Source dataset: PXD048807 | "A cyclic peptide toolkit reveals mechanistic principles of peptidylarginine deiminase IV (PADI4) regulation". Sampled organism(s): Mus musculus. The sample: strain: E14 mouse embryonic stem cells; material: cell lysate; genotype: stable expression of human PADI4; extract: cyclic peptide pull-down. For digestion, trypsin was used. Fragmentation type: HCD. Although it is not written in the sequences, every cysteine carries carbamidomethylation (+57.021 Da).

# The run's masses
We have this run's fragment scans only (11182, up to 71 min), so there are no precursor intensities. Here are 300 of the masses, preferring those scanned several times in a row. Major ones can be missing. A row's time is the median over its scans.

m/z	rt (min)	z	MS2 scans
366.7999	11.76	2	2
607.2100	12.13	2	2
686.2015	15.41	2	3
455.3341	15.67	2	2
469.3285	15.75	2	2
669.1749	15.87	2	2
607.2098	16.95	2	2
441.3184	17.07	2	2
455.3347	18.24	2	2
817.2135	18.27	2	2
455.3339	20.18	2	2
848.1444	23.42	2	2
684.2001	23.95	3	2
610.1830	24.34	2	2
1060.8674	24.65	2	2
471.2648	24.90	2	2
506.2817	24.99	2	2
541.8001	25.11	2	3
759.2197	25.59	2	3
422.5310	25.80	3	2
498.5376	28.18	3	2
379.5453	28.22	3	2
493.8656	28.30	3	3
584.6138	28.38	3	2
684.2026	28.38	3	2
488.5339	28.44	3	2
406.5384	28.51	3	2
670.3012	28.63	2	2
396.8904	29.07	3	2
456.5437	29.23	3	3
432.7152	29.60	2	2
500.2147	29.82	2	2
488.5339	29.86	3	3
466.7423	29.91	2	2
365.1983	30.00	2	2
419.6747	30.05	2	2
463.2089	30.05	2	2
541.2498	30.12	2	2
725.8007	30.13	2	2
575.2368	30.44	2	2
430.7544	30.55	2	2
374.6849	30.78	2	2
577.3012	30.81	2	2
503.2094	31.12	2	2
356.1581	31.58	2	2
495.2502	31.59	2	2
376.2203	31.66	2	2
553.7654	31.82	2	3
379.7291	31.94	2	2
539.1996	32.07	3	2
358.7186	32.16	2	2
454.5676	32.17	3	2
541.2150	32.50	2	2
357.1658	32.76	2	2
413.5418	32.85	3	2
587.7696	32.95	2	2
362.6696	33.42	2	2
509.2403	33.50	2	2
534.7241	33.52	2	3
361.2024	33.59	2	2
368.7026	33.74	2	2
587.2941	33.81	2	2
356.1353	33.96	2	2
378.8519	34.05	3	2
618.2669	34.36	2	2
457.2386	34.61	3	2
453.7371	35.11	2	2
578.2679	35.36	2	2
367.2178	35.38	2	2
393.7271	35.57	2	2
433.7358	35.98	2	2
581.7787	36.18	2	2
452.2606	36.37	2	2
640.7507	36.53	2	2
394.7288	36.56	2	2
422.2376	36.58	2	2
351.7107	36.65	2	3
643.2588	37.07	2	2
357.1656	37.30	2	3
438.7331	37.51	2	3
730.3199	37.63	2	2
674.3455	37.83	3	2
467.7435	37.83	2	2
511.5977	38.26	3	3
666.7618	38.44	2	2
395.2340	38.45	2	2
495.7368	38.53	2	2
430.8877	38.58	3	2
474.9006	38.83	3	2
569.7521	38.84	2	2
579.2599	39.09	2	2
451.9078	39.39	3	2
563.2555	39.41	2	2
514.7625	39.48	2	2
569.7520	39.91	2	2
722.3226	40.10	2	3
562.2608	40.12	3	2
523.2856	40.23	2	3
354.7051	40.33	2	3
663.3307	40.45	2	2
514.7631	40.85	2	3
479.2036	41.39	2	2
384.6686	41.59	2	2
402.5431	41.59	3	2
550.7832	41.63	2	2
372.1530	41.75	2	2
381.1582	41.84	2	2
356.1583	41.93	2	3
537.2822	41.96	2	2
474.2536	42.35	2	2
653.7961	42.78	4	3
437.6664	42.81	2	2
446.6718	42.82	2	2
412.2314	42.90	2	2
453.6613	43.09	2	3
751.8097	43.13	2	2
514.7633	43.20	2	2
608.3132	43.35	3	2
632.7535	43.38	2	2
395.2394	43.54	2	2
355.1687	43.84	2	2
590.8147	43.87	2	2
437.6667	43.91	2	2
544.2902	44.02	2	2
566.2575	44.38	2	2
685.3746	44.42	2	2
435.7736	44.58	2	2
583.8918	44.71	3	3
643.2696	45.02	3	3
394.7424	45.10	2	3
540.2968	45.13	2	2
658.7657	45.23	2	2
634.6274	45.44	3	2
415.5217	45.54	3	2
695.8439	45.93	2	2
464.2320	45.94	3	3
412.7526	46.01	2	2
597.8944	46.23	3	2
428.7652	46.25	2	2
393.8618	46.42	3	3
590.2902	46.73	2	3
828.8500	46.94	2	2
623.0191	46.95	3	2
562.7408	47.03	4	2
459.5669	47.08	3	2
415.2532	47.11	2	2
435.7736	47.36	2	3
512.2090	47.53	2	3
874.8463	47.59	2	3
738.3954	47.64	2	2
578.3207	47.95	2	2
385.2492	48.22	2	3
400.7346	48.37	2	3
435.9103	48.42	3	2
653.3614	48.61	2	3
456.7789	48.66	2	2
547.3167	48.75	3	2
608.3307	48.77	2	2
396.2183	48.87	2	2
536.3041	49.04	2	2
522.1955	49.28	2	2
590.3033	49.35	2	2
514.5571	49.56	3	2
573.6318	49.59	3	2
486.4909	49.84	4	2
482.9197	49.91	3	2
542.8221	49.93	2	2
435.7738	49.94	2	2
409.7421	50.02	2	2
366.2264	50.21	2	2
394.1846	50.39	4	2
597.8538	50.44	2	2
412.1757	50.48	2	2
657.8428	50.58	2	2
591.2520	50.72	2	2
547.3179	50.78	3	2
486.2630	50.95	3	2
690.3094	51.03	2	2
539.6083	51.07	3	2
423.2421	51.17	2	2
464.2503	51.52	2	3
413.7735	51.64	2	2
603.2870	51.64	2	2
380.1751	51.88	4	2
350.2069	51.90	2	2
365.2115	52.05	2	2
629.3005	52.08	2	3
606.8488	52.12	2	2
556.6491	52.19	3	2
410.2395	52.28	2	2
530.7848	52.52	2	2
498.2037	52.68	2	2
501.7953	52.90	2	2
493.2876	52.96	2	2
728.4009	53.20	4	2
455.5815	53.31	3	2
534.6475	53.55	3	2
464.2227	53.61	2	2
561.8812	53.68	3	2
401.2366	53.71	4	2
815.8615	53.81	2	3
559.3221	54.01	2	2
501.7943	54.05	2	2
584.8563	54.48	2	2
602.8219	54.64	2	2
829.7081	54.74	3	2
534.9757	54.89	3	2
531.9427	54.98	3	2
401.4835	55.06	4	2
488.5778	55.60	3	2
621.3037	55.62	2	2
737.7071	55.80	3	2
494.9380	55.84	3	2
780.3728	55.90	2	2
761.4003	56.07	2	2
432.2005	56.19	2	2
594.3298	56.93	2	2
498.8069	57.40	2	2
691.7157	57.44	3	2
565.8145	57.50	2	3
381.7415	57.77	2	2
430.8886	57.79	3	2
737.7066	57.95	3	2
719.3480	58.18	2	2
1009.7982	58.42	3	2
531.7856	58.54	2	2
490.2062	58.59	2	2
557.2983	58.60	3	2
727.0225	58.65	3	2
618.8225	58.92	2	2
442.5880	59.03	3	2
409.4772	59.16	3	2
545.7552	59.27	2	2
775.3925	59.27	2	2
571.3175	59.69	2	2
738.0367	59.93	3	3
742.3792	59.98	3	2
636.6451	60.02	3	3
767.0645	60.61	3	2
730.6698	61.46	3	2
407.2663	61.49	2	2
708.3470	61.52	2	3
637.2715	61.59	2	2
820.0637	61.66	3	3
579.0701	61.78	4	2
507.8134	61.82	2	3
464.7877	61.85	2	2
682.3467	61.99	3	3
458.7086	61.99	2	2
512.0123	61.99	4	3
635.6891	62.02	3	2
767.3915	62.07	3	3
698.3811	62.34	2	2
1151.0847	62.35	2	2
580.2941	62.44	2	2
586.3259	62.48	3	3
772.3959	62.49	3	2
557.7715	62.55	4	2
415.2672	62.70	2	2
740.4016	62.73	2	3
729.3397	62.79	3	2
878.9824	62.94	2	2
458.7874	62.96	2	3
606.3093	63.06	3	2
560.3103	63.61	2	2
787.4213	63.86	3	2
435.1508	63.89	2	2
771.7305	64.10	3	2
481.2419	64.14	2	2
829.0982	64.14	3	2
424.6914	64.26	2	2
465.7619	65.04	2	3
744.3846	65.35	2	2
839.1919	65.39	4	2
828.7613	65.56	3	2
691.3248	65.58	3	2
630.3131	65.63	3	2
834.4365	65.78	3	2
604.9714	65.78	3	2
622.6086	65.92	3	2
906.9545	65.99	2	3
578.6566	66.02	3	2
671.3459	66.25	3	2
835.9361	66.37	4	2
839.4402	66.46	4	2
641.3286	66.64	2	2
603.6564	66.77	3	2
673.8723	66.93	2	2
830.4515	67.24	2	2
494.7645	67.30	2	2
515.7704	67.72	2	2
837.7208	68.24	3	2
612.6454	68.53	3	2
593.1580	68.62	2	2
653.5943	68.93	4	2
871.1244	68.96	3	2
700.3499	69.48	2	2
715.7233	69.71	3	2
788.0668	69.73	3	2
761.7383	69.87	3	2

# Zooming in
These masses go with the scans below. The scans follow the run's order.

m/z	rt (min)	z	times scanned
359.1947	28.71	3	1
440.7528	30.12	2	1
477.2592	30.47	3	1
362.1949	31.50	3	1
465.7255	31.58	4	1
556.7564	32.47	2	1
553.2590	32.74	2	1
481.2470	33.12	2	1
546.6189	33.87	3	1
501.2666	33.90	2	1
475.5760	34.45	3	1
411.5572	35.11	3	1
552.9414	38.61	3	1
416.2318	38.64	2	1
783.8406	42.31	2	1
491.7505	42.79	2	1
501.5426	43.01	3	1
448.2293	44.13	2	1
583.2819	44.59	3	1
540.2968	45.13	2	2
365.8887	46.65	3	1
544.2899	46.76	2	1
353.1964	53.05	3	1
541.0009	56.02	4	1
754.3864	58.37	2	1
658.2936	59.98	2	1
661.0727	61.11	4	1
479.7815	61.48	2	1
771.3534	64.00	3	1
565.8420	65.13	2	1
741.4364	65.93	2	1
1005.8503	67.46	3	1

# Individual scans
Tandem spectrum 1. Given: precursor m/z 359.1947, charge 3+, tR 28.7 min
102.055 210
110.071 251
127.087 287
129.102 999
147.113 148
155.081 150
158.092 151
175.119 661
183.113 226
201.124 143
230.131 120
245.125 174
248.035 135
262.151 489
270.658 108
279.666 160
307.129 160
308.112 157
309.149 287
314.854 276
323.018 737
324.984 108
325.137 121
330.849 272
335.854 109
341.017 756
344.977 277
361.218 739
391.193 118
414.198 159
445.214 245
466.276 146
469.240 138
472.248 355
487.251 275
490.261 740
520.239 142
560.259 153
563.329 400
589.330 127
Ranked matches:
1. TKQEVEVSR, probability 0.99
Fragment assignments: y1 +R 175.12, y2 +S 262.15, y3 +V 361.22, y4 +E 490.26, y5 +V 589.33, b4 487.25, y1-NH3 158.09, y2-NH3 245.13, y4-H2O 472.25, b4-H2O 469.24, imm(E) 102.06

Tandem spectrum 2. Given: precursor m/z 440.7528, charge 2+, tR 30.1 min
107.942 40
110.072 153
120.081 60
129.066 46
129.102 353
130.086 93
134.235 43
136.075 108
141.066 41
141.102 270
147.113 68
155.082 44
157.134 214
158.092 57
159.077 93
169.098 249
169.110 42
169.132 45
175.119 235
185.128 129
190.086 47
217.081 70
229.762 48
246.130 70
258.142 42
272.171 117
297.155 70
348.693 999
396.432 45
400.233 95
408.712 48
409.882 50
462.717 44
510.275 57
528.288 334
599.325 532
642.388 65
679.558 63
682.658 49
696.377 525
Ranked matches:
1. LAPAQQPR, probability 0.99
Fragment assignments: y1 +R 175.12, y2 +P 272.17, y3 +Q 400.23, y4 +Q 528.29, y5 +A 599.33, y6 +P 696.38, y6²⁺ 348.69, b2 +LA 185.13, y1-NH3 158.09, y4-H2O 510.28, a2 157.13, int(AP-CO) 141.10, int(AP) 169.10, int(PAQ) 297.16

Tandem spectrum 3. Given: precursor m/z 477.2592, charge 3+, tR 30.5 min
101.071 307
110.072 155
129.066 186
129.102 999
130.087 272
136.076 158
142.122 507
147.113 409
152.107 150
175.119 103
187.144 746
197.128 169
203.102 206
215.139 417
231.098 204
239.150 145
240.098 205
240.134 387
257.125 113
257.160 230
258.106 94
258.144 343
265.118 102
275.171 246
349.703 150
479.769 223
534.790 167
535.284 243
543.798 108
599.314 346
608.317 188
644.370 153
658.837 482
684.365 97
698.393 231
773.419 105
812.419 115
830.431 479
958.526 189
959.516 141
Ranked matches:
1. LTEQKGEQQIQK, probability 0.99
Fragment assignments: y1 +K 147.11, y2 +Q 275.17, y5 +QQI 644.37, y6 +E 773.42, y7 +G 830.43, y8 +K 958.53, y8²⁺ 479.77, y9²⁺ +Q 543.80, y10²⁺ +E 608.32, y11²⁺ +T 658.84, b2 +LT 215.14, y1-H2O 129.10, y1-NH3 130.09, y2-H2O 257.16, y2-NH3 258.14, y7-H2O 812.42, y9-H2O²⁺ 534.79, y9-NH3²⁺ 535.28, y10-H2O²⁺ 599.31, b2-H2O 197.13, a2 187.14, int(TE-CO) 203.10, int(TE) 231.10, int(EQ-H2O) 240.10, int(QQ) 257.13, int(EQ) 258.11, imm(Q) 101.07

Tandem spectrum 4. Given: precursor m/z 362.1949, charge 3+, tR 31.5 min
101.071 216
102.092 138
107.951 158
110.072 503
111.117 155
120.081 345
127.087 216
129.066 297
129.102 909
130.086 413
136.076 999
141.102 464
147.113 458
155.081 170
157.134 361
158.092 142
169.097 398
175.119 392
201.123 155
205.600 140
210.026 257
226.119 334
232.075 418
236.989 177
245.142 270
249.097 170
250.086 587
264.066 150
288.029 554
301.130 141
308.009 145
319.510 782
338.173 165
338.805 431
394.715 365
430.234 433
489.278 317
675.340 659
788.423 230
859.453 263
Ranked matches:
1. AGPALGEGERK, probability 0.99
Fragment assignments: y1 +K 147.11, y4 +GER 489.28, y4²⁺ 245.14, y6 +GE 675.34, y6²⁺ 338.17, y7 +L 788.42, y7²⁺ 394.72, y8 +A 859.45, y8²⁺ 430.23, y9³⁺ +P 319.51, b2 +AG 129.07, b3 +P 226.12, y1-H2O 129.10, y1-NH3 130.09, a2 101.07

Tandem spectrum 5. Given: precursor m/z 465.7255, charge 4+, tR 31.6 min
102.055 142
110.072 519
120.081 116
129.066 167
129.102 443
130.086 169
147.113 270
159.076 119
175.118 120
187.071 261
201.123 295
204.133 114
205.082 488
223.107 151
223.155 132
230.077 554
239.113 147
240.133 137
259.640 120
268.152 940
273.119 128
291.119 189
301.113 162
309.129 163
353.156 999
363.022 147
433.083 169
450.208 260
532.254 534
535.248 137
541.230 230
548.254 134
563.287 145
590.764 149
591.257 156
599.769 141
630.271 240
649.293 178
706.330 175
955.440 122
Ranked matches:
1. HTNPIVENGQTHPCQK, probability 0.99
Fragment assignments: y1 +K 147.11, y4 +PCQ 532.25, y8 955.44, y9²⁺ +N 535.25, y10²⁺ +E 599.77, b2 +HT 239.11, b3 +N 353.16, b4 +P 450.21, b5 +I 563.29, y1-H2O 129.10, y1-NH3 130.09, y10-H2O²⁺ 590.76, y10-NH3²⁺ 591.26, int(ENG) 301.11, imm(E) 102.06, imm(H) 110.07

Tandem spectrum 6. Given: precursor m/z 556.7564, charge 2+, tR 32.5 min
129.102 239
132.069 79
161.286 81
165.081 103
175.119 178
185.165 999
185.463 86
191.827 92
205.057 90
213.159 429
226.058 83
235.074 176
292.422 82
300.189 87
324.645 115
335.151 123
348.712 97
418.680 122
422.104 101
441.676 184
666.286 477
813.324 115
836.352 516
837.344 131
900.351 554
Ranked matches:
1. VLSM[Oxidation]TETCR, probability 0.99
Fragment assignments: y1 +R 175.12, y2 +C 335.15, y5 +TET 666.29, y6 +M[Oxidation] 813.32, y7 +S 900.35, b2 +VL 213.16, b3 +S 300.19, y5-H2O²⁺ 324.65, y7-CH4SO 836.35, y7-H2O²⁺ 441.68, a2 185.17, int(SM[Oxidation]) 235.07

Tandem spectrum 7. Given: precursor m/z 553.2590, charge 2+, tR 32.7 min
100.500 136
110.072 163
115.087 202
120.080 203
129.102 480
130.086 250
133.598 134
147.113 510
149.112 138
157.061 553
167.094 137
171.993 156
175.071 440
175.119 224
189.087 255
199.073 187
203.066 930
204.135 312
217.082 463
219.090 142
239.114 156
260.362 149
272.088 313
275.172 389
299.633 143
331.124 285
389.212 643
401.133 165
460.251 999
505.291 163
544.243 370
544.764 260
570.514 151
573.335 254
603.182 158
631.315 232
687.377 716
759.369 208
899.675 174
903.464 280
Ranked matches:
1. SDSENLANAGK, probability 0.99
Fragment assignments: y1 +K 147.11, y2 +G 204.14, y3 +A 275.17, y4 +N 389.21, y5 +A 460.25, y6 +L 573.34, y7 +N 687.38, b2 +SD 203.07, y1-H2O 129.10, y1-NH3 130.09, b3-H2O 272.09, b4-H2O 401.13, a2 175.07, int(SE-CO) 189.09, int(SE-H2O) 199.07, int(SE) 217.08, int(SEN) 331.12

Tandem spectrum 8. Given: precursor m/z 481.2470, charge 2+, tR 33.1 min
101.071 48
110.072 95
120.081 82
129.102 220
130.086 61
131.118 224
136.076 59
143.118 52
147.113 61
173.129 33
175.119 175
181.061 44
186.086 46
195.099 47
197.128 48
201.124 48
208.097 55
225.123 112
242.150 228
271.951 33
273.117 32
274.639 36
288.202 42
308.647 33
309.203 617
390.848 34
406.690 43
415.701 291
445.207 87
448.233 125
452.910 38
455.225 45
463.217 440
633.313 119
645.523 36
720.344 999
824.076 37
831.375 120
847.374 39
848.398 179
Ranked matches:
1. IQSGQCLR, probability 0.99
Fragment assignments: y1 +R 175.12, y2 +L 288.20, y3 +C 448.23, y5 +GQ 633.31, y6 +S 720.34, y7 +Q 848.40, b2 +IQ 242.15, y5-NH3²⁺ 308.65, y7-NH3 831.38, y7-H2O²⁺ 415.70, b2-NH3 225.12, int(GQ) 186.09, int(QSG) 273.12, imm(Q) 101.07

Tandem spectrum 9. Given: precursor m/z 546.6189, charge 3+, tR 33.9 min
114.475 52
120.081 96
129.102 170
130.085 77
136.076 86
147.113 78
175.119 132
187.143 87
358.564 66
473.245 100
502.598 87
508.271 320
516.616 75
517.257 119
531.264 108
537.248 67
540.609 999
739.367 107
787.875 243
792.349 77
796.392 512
Ranked matches: no peptide assigned

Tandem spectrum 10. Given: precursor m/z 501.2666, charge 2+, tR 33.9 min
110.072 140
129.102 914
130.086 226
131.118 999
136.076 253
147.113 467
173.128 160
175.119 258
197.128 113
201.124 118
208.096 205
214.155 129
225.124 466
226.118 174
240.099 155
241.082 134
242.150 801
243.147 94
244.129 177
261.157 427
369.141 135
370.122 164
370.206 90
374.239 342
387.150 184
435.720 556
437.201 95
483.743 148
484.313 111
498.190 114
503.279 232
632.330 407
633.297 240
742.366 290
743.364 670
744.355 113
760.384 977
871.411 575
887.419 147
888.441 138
Ranked matches:
1. LQQEELNK, probability 0.99
Fragment assignments: y1 +K 147.11, y2 +N 261.16, y3 +L 374.24, y4 +E 503.28, y5 +E 632.33, y6 +Q 760.38, y7 +Q 888.44, b2 +LQ 242.15, b3 +Q 370.21, y1-H2O 129.10, y1-NH3 130.09, y2-H2O 243.15, y2-NH3 244.13, y6-H2O 742.37, y6-NH3 743.36, y7-NH3 871.41, y7-H2O²⁺ 435.72, b2-NH3 225.12, a2 214.16, int(QEE-H2O) 369.14, int(QEE) 387.15

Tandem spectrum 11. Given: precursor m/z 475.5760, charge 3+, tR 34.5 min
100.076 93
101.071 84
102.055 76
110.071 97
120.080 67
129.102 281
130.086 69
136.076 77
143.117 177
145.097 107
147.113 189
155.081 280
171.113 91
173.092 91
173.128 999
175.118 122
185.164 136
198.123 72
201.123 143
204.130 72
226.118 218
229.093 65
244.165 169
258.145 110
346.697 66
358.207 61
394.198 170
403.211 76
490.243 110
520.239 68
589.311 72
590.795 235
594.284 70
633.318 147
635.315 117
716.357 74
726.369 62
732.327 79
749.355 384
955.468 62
Ranked matches:
1. ATAPQTQHVSPMR via the M+1 peak, probability 0.90
Fragment assignments: y1 +R 175.12, y3 +PM 403.21, y4 +S 490.24, y5 +V 589.31, y6 +H 726.37, y8 +TQ 955.47, y10²⁺ +PQ 590.80, y10³⁺ 394.20, b2 +AT 173.09, b2-H2O 155.08, b3-H2O 226.12, a2 145.10, imm(Q) 101.07, imm(H) 110.07

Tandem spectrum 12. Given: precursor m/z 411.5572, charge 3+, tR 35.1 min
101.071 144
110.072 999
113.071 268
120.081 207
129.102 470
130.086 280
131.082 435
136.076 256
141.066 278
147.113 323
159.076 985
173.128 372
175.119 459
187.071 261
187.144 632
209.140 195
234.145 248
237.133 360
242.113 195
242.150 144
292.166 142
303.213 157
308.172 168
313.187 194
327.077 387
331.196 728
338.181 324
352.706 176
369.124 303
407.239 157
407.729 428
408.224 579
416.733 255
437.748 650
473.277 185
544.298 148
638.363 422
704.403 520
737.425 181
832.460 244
Ranked matches:
1. DATLQSSNLKR, probability 0.99
Fragment assignments: y1 +R 175.12, y2 +K 303.21, y6 704.40, y6²⁺ 352.71, y7 +Q 832.46, y7²⁺ 416.73, y8²⁺ +L 473.28, b2 +DA 187.07, y7-H2O²⁺ 407.73, y7-NH3²⁺ 408.22, a2 159.08, imm(Q) 101.07

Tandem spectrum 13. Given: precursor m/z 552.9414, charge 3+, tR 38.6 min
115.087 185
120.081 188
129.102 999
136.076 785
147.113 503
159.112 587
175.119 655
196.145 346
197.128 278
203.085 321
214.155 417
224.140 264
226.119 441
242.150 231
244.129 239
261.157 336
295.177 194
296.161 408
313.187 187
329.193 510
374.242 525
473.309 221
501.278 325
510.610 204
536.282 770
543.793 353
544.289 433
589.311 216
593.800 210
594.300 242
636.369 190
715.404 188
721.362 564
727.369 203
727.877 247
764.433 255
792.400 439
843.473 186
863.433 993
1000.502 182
Ranked matches:
1. M[Oxidation]M[Oxidation]GKPQTSGAYVLNK, probability 0.99
Fragment assignments: y1 +K 147.11, y2 +N 261.16, y3 +L 374.24, y4 +V 473.31, y5 +Y 636.37, y7 +GA 764.43, y11²⁺ 589.31, y1-H2O 129.10, y2-NH3 244.13, imm(Y) 136.08

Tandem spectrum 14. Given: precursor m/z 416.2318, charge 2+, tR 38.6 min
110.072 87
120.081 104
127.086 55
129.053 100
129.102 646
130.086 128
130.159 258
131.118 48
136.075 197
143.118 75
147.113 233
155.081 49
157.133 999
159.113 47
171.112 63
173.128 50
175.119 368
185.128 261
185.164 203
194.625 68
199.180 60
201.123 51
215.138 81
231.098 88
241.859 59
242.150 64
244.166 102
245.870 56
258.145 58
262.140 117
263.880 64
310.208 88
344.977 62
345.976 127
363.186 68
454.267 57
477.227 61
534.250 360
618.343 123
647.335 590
Ranked matches:
1. ALLGNTDK, probability 0.99
Fragment assignments: y1 +K 147.11, y2 +D 262.14, y3 +T 363.19, y4 +N 477.23, y5 +G 534.25, y6 +L 647.34, b2 +AL 185.13, y1-H2O 129.10, y1-NH3 130.09, a2 157.13, int(LG-CO) 143.12, int(LG) 171.11

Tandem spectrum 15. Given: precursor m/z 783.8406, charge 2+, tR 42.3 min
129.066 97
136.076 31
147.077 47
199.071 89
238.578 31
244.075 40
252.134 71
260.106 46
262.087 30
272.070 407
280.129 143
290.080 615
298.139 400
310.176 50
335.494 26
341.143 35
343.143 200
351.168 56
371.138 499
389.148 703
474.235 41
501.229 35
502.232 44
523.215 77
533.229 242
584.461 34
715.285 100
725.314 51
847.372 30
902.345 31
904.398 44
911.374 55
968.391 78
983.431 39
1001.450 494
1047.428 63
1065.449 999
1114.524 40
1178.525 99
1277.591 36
Ranked matches:
1. ECVLPGGETTGDM[Oxidation]GK, probability 0.99
Fragment assignments: y3 +M[Oxidation]GK 351.17, y5 +GD 523.22, y7 +TT 725.31, y9 +GE 911.37, y10 +G 968.39, y11 +P 1065.45, y11²⁺ 533.23, y12 +L 1178.53, y13 +V 1277.59, b2 +EC 290.08, b3 +V 389.15, b4 +L 502.23, y9-CH4SO 847.37, y10-CH4SO 904.40, y11-CH4SO 1001.45, y11-H2O 1047.43, y11-CH4SO²⁺ 501.23, b2-H2O 272.07, b3-H2O 371.14, a2 262.09, a4 474.24, int(CV) 260.11, int(PGGE) 341.14

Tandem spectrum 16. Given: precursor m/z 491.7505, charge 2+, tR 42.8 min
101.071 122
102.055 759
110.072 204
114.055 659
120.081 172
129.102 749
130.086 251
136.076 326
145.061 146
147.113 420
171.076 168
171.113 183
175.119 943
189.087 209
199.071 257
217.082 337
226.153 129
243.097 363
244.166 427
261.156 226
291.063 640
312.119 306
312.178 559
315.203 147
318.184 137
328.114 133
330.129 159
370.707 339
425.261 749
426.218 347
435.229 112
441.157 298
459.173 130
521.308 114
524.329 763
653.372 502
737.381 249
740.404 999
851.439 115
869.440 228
Ranked matches:
1. [Acetyl]-AESEVLHR, probability 0.99
Fragment assignments: y1 +R 175.12, y2 +H 312.18, y3 +L 425.26, y4 +V 524.33, y5 +E 653.37, y6 +S 740.40, y6²⁺ 370.71, y7 +E 869.44, y7²⁺ 435.23, b1 +[Acetyl]-A 114.06, b2 +E 243.10, b3 +S 330.13, b4 +E 459.17, y5-H2O²⁺ 318.18, y7-H2O 851.44, y7-H2O²⁺ 426.22, b3-H2O 312.12, b4-H2O 441.16, int(ES-CO) 189.09, int(ES-H2O) 199.07, int(ES) 217.08, imm(E) 102.06, imm(H) 110.07

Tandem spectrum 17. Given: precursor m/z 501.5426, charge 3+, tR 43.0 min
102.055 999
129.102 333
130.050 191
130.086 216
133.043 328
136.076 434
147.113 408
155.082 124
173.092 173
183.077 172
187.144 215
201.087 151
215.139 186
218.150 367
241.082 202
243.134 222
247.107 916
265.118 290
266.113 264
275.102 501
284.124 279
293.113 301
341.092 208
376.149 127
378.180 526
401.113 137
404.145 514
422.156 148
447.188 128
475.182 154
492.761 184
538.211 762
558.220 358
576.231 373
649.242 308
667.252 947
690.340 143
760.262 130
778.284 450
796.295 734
Ranked matches:
1. EYEATLEECCAK, probability 0.99
Fragment assignments: y1 +K 147.11, y2 +A 218.15, y3 +C 378.18, y4 +C 538.21, y5 +E 667.25, y6 +E 796.30, b2 +EY 293.11, b3 +E 422.16, y1-H2O 129.10, y1-NH3 130.09, y5-H2O 649.24, y6-H2O 778.28, b2-H2O 275.10, b3-H2O 404.15, b4-H2O 475.18, b5-H2O 576.23, a1 102.06, a2 265.12, int(AT-H2O) 155.08, int(AT) 173.09, int(EA-H2O) 183.08, int(TL-CO) 187.14, int(EA) 201.09, int(TL) 215.14, int(LE) 243.13, imm(C(cam)) 133.04, imm(Y) 136.08

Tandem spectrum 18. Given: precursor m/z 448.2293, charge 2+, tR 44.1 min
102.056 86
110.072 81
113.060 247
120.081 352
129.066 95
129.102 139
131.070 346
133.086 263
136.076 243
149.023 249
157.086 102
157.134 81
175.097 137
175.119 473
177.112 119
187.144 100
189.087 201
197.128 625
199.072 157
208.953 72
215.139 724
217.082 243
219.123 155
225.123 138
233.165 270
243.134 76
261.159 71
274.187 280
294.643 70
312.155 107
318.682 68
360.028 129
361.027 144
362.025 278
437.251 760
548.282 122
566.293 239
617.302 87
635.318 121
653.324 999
Ranked matches:
1. ELSEYVR, probability 0.99
Fragment assignments: y1 +R 175.12, y2 +V 274.19, y3 +Y 437.25, y4 +E 566.29, y5 +S 653.32, b2 +EL 243.13, y4-H2O 548.28, y5-H2O 635.32, b2-H2O 225.12, b3-H2O 312.16, a1 102.06, a2 215.14, int(SE-CO) 189.09, int(SE-H2O) 199.07, int(SE) 217.08, imm(Y) 136.08

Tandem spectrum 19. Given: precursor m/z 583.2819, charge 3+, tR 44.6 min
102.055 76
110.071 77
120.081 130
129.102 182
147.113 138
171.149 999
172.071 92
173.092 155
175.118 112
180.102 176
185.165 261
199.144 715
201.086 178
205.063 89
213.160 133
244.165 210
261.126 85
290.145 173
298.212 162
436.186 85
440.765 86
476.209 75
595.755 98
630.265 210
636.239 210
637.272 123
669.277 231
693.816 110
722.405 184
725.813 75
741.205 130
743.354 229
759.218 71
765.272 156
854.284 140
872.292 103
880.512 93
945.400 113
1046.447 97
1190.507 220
Ranked matches:
1. VVVLM[Oxidation]GSTSDLGHCEK, probability 0.99
Fragment assignments: y1 +K 147.11, y3 +CE 436.19, y5 +GH 630.27, y6 +L 743.35, y8 +SD 945.40, y9 +T 1046.45, y11 +GS 1190.51, y11²⁺ 595.76, y12²⁺ +M[Oxidation] 669.28, y13²⁺ +L 725.81, b2 +VV 199.14, b3 +V 298.21, y1-H2O 129.10, y12-CH4SO²⁺ 637.27, y13-CH4SO²⁺ 693.82, a2 171.15, int(VL-CO) 185.17, int(M[Oxidation]G) 205.06, int(VL) 213.16, int(LM[Oxidation]) 261.13, imm(E) 102.06, imm(H) 110.07

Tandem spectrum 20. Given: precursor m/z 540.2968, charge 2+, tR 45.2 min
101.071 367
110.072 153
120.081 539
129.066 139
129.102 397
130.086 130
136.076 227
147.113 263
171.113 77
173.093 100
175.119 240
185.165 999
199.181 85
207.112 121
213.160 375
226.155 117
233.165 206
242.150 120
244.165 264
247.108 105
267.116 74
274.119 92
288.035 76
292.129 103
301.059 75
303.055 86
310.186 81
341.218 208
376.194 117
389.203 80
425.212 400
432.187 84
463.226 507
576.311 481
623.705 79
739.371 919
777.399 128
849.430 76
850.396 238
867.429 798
Ranked matches:
1. VIQYLSSNR, probability 0.99
Fragment assignments: y1 +R 175.12, y3 +SN 376.19, y4 +S 463.23, y5 +L 576.31, y6 +Y 739.37, y7 +Q 867.43, b2 +VI 213.16, b3 +Q 341.22, y7-H2O²⁺ 425.21, a2 185.17, int(IQ) 242.15, int(QY) 292.13, imm(Q) 101.07, imm(Y) 136.08

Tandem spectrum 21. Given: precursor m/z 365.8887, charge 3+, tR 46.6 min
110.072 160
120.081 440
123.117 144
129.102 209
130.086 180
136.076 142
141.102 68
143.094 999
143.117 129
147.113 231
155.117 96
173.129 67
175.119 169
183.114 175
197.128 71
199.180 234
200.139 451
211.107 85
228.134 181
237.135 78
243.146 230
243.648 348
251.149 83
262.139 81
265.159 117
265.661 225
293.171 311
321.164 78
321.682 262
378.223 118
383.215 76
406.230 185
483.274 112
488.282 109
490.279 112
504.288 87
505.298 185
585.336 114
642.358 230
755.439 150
Ranked matches:
1. LNIIHVTGTK, probability 0.99
Fragment assignments: y1 +K 147.11, y4 +TGT 406.23, y5 +V 505.30, y6 +H 642.36, y6²⁺ 321.68, y7 +I 755.44, y7²⁺ 378.22, b2 +LN 228.13, y1-H2O 129.10, y1-NH3 130.09, y9-NH3²⁺ 483.27, b2-NH3 211.11, a2 200.14, imm(H) 110.07

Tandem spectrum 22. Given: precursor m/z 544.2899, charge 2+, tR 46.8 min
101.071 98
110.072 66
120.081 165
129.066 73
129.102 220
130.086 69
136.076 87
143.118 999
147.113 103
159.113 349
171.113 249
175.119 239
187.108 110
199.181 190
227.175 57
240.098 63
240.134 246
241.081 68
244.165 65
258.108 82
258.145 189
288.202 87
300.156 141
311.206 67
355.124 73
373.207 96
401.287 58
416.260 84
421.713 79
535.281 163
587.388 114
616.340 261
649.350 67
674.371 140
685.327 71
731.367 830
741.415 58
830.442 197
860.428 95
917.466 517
Ranked matches:
1. GISVDAEQIR, probability 0.99
Fragment assignments: y1 +R 175.12, y2 +I 288.20, y3 +Q 416.26, y5 +AE 616.34, y6 +D 731.37, y7 +V 830.44, y8 +S 917.47, b2 +GI 171.11, b3 +S 258.15, b3-H2O 240.13, a2 143.12, precursor-H2O²⁺ 535.28, int(SV-CO) 159.11, int(SV) 187.11, int(EQ-H2O) 240.10, int(EQ) 258.11, imm(Q) 101.07

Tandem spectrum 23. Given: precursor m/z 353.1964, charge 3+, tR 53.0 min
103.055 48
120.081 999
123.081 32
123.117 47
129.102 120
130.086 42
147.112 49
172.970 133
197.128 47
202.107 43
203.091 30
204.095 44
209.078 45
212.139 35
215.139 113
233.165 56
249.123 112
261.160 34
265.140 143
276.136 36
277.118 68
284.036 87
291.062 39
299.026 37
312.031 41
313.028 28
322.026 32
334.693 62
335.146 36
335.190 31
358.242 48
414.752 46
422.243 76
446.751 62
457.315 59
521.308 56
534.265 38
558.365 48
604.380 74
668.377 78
Ranked matches:
1. FELFVM[Oxidation]KK, probability 0.99
Fragment assignments: y1 +K 147.11, y3 +M[Oxidation]K 422.24, y4 +V 521.31, y4²⁺ 261.16, y5 +F 668.38, y5²⁺ 334.69, b2 +FE 277.12, y1-H2O 129.10, y1-NH3 130.09, y3-CH4SO 358.24, y4-CH4SO 457.32, y5-CH4SO 604.38, y7-H2O²⁺ 446.75, a2 249.12, int(M[Oxidation]K) 276.14, imm(F) 120.08

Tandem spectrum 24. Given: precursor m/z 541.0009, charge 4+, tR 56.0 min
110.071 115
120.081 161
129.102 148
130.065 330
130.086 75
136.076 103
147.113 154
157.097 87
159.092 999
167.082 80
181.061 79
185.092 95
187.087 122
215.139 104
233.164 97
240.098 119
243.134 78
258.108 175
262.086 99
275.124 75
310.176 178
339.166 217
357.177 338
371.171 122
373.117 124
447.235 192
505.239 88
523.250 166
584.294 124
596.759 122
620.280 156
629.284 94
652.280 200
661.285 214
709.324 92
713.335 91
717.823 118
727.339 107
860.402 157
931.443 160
Ranked matches:
1. QEVPSWLENM[Oxidation]AFEHHYK, probability 0.99
Fragment assignments: y1 +K 147.11, y2 +Y 310.18, y3 +H 447.24, y4 +H 584.29, y5 +E 713.34, y6 +F 860.40, y7 +A 931.44, y9²⁺ +NM[Oxidation] 596.76, y10²⁺ +E 661.29, y11²⁺ +L 717.82, b2 +QE 258.11, b3 +V 357.18, b6 +PSW 727.34, y1-H2O 129.10, y1-NH3 130.09, y10-CH4SO²⁺ 629.28, y10-H2O²⁺ 652.28, b2-H2O 240.10, b3-H2O 339.17, b5-H2O 523.25, b6-H2O 709.32, int(PS-CO) 157.10, int(PS-H2O) 167.08, int(PS) 185.09, int(LE-CO) 215.14, int(LE) 243.13, int(NM[Oxidation]) 262.09, int(HH) 275.12, int(PSW) 371.17, imm(H) 110.07, imm(F) 120.08, imm(Y) 136.08, imm(W) 159.09

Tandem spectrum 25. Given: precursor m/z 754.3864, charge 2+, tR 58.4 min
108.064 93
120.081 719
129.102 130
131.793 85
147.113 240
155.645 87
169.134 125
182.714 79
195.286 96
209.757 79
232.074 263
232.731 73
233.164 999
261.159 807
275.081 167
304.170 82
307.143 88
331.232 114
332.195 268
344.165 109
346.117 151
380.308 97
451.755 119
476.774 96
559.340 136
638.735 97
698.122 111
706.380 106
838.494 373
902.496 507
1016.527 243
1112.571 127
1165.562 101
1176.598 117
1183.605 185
Ranked matches:
1. FLACNPVM[Oxidation]IDAIK, probability 0.99
Fragment assignments: y1 +K 147.11, y3 +AI 331.23, y5 +ID 559.34, y6 +M[Oxidation] 706.38, y8 +PV 902.50, y8²⁺ 451.76, y9 +N 1016.53, b2 +FL 261.16, b3 +A 332.20, y1-H2O 129.10, y10-CH4SO 1112.57, y11-CH4SO 1183.61, a2 233.16, int(AC) 232.07, int(CN) 275.08, int(PVM[Oxidation]) 344.17, int(ACN) 346.12, imm(F) 120.08

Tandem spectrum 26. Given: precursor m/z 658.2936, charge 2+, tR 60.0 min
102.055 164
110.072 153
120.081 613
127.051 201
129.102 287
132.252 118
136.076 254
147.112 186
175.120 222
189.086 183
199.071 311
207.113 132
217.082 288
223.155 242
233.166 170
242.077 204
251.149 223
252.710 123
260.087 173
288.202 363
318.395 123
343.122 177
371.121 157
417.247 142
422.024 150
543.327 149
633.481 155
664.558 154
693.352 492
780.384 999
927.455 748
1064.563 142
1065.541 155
Ranked matches:
1. GDSEFSFEELR, probability 0.99
Fragment assignments: y1 +R 175.12, y2 +L 288.20, y3 +E 417.25, y5 +FE 693.35, y6 +S 780.38, y7 +F 927.46, b3 +GDS 260.09, b3-H2O 242.08, b4-H2O 371.12, int(SE-CO) 189.09, int(SE-H2O) 199.07, int(SE) 217.08, imm(E) 102.06, imm(F) 120.08

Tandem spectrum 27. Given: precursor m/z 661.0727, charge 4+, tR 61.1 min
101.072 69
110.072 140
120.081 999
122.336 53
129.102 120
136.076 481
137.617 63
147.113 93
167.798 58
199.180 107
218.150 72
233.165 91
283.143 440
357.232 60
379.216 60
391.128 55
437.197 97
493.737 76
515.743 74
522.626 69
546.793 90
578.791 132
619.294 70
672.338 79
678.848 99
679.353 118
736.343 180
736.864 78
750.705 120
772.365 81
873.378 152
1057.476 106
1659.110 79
Ranked matches:
1. FYQNNKDFIDSLGLLHEQNM[Oxidation]AK, probability 0.90
Fragment assignments: y1 +K 147.11, y2 +A 218.15, y6 736.34, y7 +H 873.38, y7²⁺ 437.20, y8²⁺ +L 493.74, y10²⁺ +GL 578.79, y12²⁺ +SL 678.85, b8 1057.48, y1-H2O 129.10, y10-CH4SO²⁺ 546.79, a2 283.14, imm(Q) 101.07, imm(H) 110.07, imm(F) 120.08, imm(Y) 136.08, y12²⁺ isotope 679.35

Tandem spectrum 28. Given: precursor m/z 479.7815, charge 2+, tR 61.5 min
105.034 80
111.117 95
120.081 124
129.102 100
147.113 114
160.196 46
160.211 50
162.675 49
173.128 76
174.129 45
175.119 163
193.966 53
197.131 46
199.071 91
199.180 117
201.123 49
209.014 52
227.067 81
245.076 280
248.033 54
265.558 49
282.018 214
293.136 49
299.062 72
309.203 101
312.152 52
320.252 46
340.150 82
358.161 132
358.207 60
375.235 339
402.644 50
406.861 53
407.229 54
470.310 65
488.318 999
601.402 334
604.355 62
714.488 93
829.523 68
Ranked matches:
1. EDLILSLR, probability 0.99
Fragment assignments: y1 +R 175.12, y3 +SL 375.24, y4 +L 488.32, y5 +I 601.40, y6 +L 714.49, b2 +ED 245.08, b3 +L 358.16, y3-NH3 358.21, y4-H2O 470.31, b2-H2O 227.07, b3-H2O 340.15, int(LS-CO) 173.13, int(LS) 201.12

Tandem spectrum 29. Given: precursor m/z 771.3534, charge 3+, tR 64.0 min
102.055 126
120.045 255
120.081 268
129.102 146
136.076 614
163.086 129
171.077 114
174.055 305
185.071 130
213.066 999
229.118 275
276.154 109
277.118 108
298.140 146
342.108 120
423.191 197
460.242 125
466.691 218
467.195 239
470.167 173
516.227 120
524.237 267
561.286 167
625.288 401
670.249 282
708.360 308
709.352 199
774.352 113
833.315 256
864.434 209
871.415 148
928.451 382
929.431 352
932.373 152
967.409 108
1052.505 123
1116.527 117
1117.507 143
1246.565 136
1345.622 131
Ranked matches: not identified

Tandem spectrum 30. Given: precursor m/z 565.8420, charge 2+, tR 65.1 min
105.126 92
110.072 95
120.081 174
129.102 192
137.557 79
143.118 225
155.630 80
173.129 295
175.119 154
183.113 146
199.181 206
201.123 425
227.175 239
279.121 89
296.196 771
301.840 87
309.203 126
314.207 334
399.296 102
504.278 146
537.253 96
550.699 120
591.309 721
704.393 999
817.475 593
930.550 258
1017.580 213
Ranked matches:
1. LSLLLSEISR, probability 0.99
Fragment assignments: y1 +R 175.12, y4 +EIS 504.28, y5 +S 591.31, y6 +L 704.39, y7 +L 817.48, b2 +LS 201.12, b3 +L 314.21, b2-H2O 183.11, b3-H2O 296.20, a2 173.13, int(LL-CO) 199.18, int(LL) 227.18

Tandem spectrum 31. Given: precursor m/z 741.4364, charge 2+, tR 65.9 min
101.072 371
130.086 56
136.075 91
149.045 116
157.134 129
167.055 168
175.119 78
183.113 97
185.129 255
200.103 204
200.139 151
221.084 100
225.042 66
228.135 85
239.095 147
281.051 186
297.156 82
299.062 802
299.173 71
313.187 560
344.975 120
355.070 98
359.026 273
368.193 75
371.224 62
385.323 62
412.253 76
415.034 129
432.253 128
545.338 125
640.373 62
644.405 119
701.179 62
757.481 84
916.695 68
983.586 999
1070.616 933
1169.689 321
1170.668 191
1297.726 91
Ranked matches:
1. LAQVSPELVLASVR, probability 0.99
Fragment assignments: y1 +R 175.12, y4 +ASV 432.25, y5 +L 545.34, y6 +V 644.41, y7 +L 757.48, y9 +PE 983.59, y10 +S 1070.62, y11 +V 1169.69, y12 +Q 1297.73, b2 +LA 185.13, b3 +Q 313.19, b4 +V 412.25, y12-H2O²⁺ 640.37, a2 157.13, int(AQ) 200.10, int(QV-CO) 200.14, int(QV) 228.14, int(VLAS) 371.22, imm(Q) 101.07

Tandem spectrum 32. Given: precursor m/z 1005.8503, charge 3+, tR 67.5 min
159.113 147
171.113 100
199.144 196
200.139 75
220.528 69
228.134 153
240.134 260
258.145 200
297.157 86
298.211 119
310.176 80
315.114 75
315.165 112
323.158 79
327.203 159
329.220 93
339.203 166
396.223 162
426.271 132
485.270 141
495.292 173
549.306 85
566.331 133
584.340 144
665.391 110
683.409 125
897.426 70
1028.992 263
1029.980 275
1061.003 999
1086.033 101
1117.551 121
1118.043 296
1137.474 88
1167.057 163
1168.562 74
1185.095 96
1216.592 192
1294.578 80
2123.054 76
Ranked matches:
1. VASVQVVVIPCGITNALSEEDREALM[Oxidation]AK, probability 0.90
Fragment assignments: y5 549.31, y19²⁺ 1061.00, y20²⁺ +I 1117.55, b2 +VA 171.11, b3 +S 258.15, b5 +VQ 485.27, b6 +V 584.34, b7 +V 683.41, y2-H2O 200.14, b3-H2O 240.13, b4-H2O 339.20, b6-H2O 566.33, b7-H2O 665.39, int(VV) 199.14, int(VQ) 228.13, int(SVQ-H2O) 297.16, int(VVV) 298.21, int(PCG) 315.11, int(SVQ) 315.17, int(VQV) 327.20, int(VQVV) 426.27, y20²⁺ isotope 1118.04

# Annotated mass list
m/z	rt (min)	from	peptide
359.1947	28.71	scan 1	TKQEVEVSR
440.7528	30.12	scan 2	LAPAQQPR
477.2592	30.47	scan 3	LTEQKGEQQIQK
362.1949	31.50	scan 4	AGPALGEGERK
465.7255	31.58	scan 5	HTNPIVENGQTHPCQK
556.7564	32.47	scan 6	VLSM[Oxidation]TETCR
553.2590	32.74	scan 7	SDSENLANAGK
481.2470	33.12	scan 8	IQSGQCLR
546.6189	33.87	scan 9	unlabelled
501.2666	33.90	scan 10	LQQEELNK
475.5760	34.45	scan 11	ATAPQTQHVSPMR via the M+1 peak
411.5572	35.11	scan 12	DATLQSSNLKR
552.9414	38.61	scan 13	M[Oxidation]M[Oxidation]GKPQTSGAYVLNK
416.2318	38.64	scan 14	ALLGNTDK
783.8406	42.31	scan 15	ECVLPGGETTGDM[Oxidation]GK
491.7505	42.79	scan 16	[Acetyl]-AESEVLHR
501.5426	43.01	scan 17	EYEATLEECCAK
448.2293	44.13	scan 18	ELSEYVR
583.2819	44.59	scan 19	VVVLM[Oxidation]GSTSDLGHCEK
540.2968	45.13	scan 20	VIQYLSSNR
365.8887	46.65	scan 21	LNIIHVTGTK
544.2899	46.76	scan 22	GISVDAEQIR
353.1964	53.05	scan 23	FELFVM[Oxidation]KK
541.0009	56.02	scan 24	QEVPSWLENM[Oxidation]AFEHHYK
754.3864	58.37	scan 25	FLACNPVM[Oxidation]IDAIK
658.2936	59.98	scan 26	GDSEFSFEELR
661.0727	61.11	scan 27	FYQNNKDFIDSLGLLHEQNM[Oxidation]AK
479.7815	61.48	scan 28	EDLILSLR
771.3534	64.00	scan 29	unlabelled
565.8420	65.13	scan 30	LSLLLSEISR
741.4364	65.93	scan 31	LAQVSPELVLASVR
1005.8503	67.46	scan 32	VASVQVVVIPCGITNALSEEDREALM[Oxidation]AK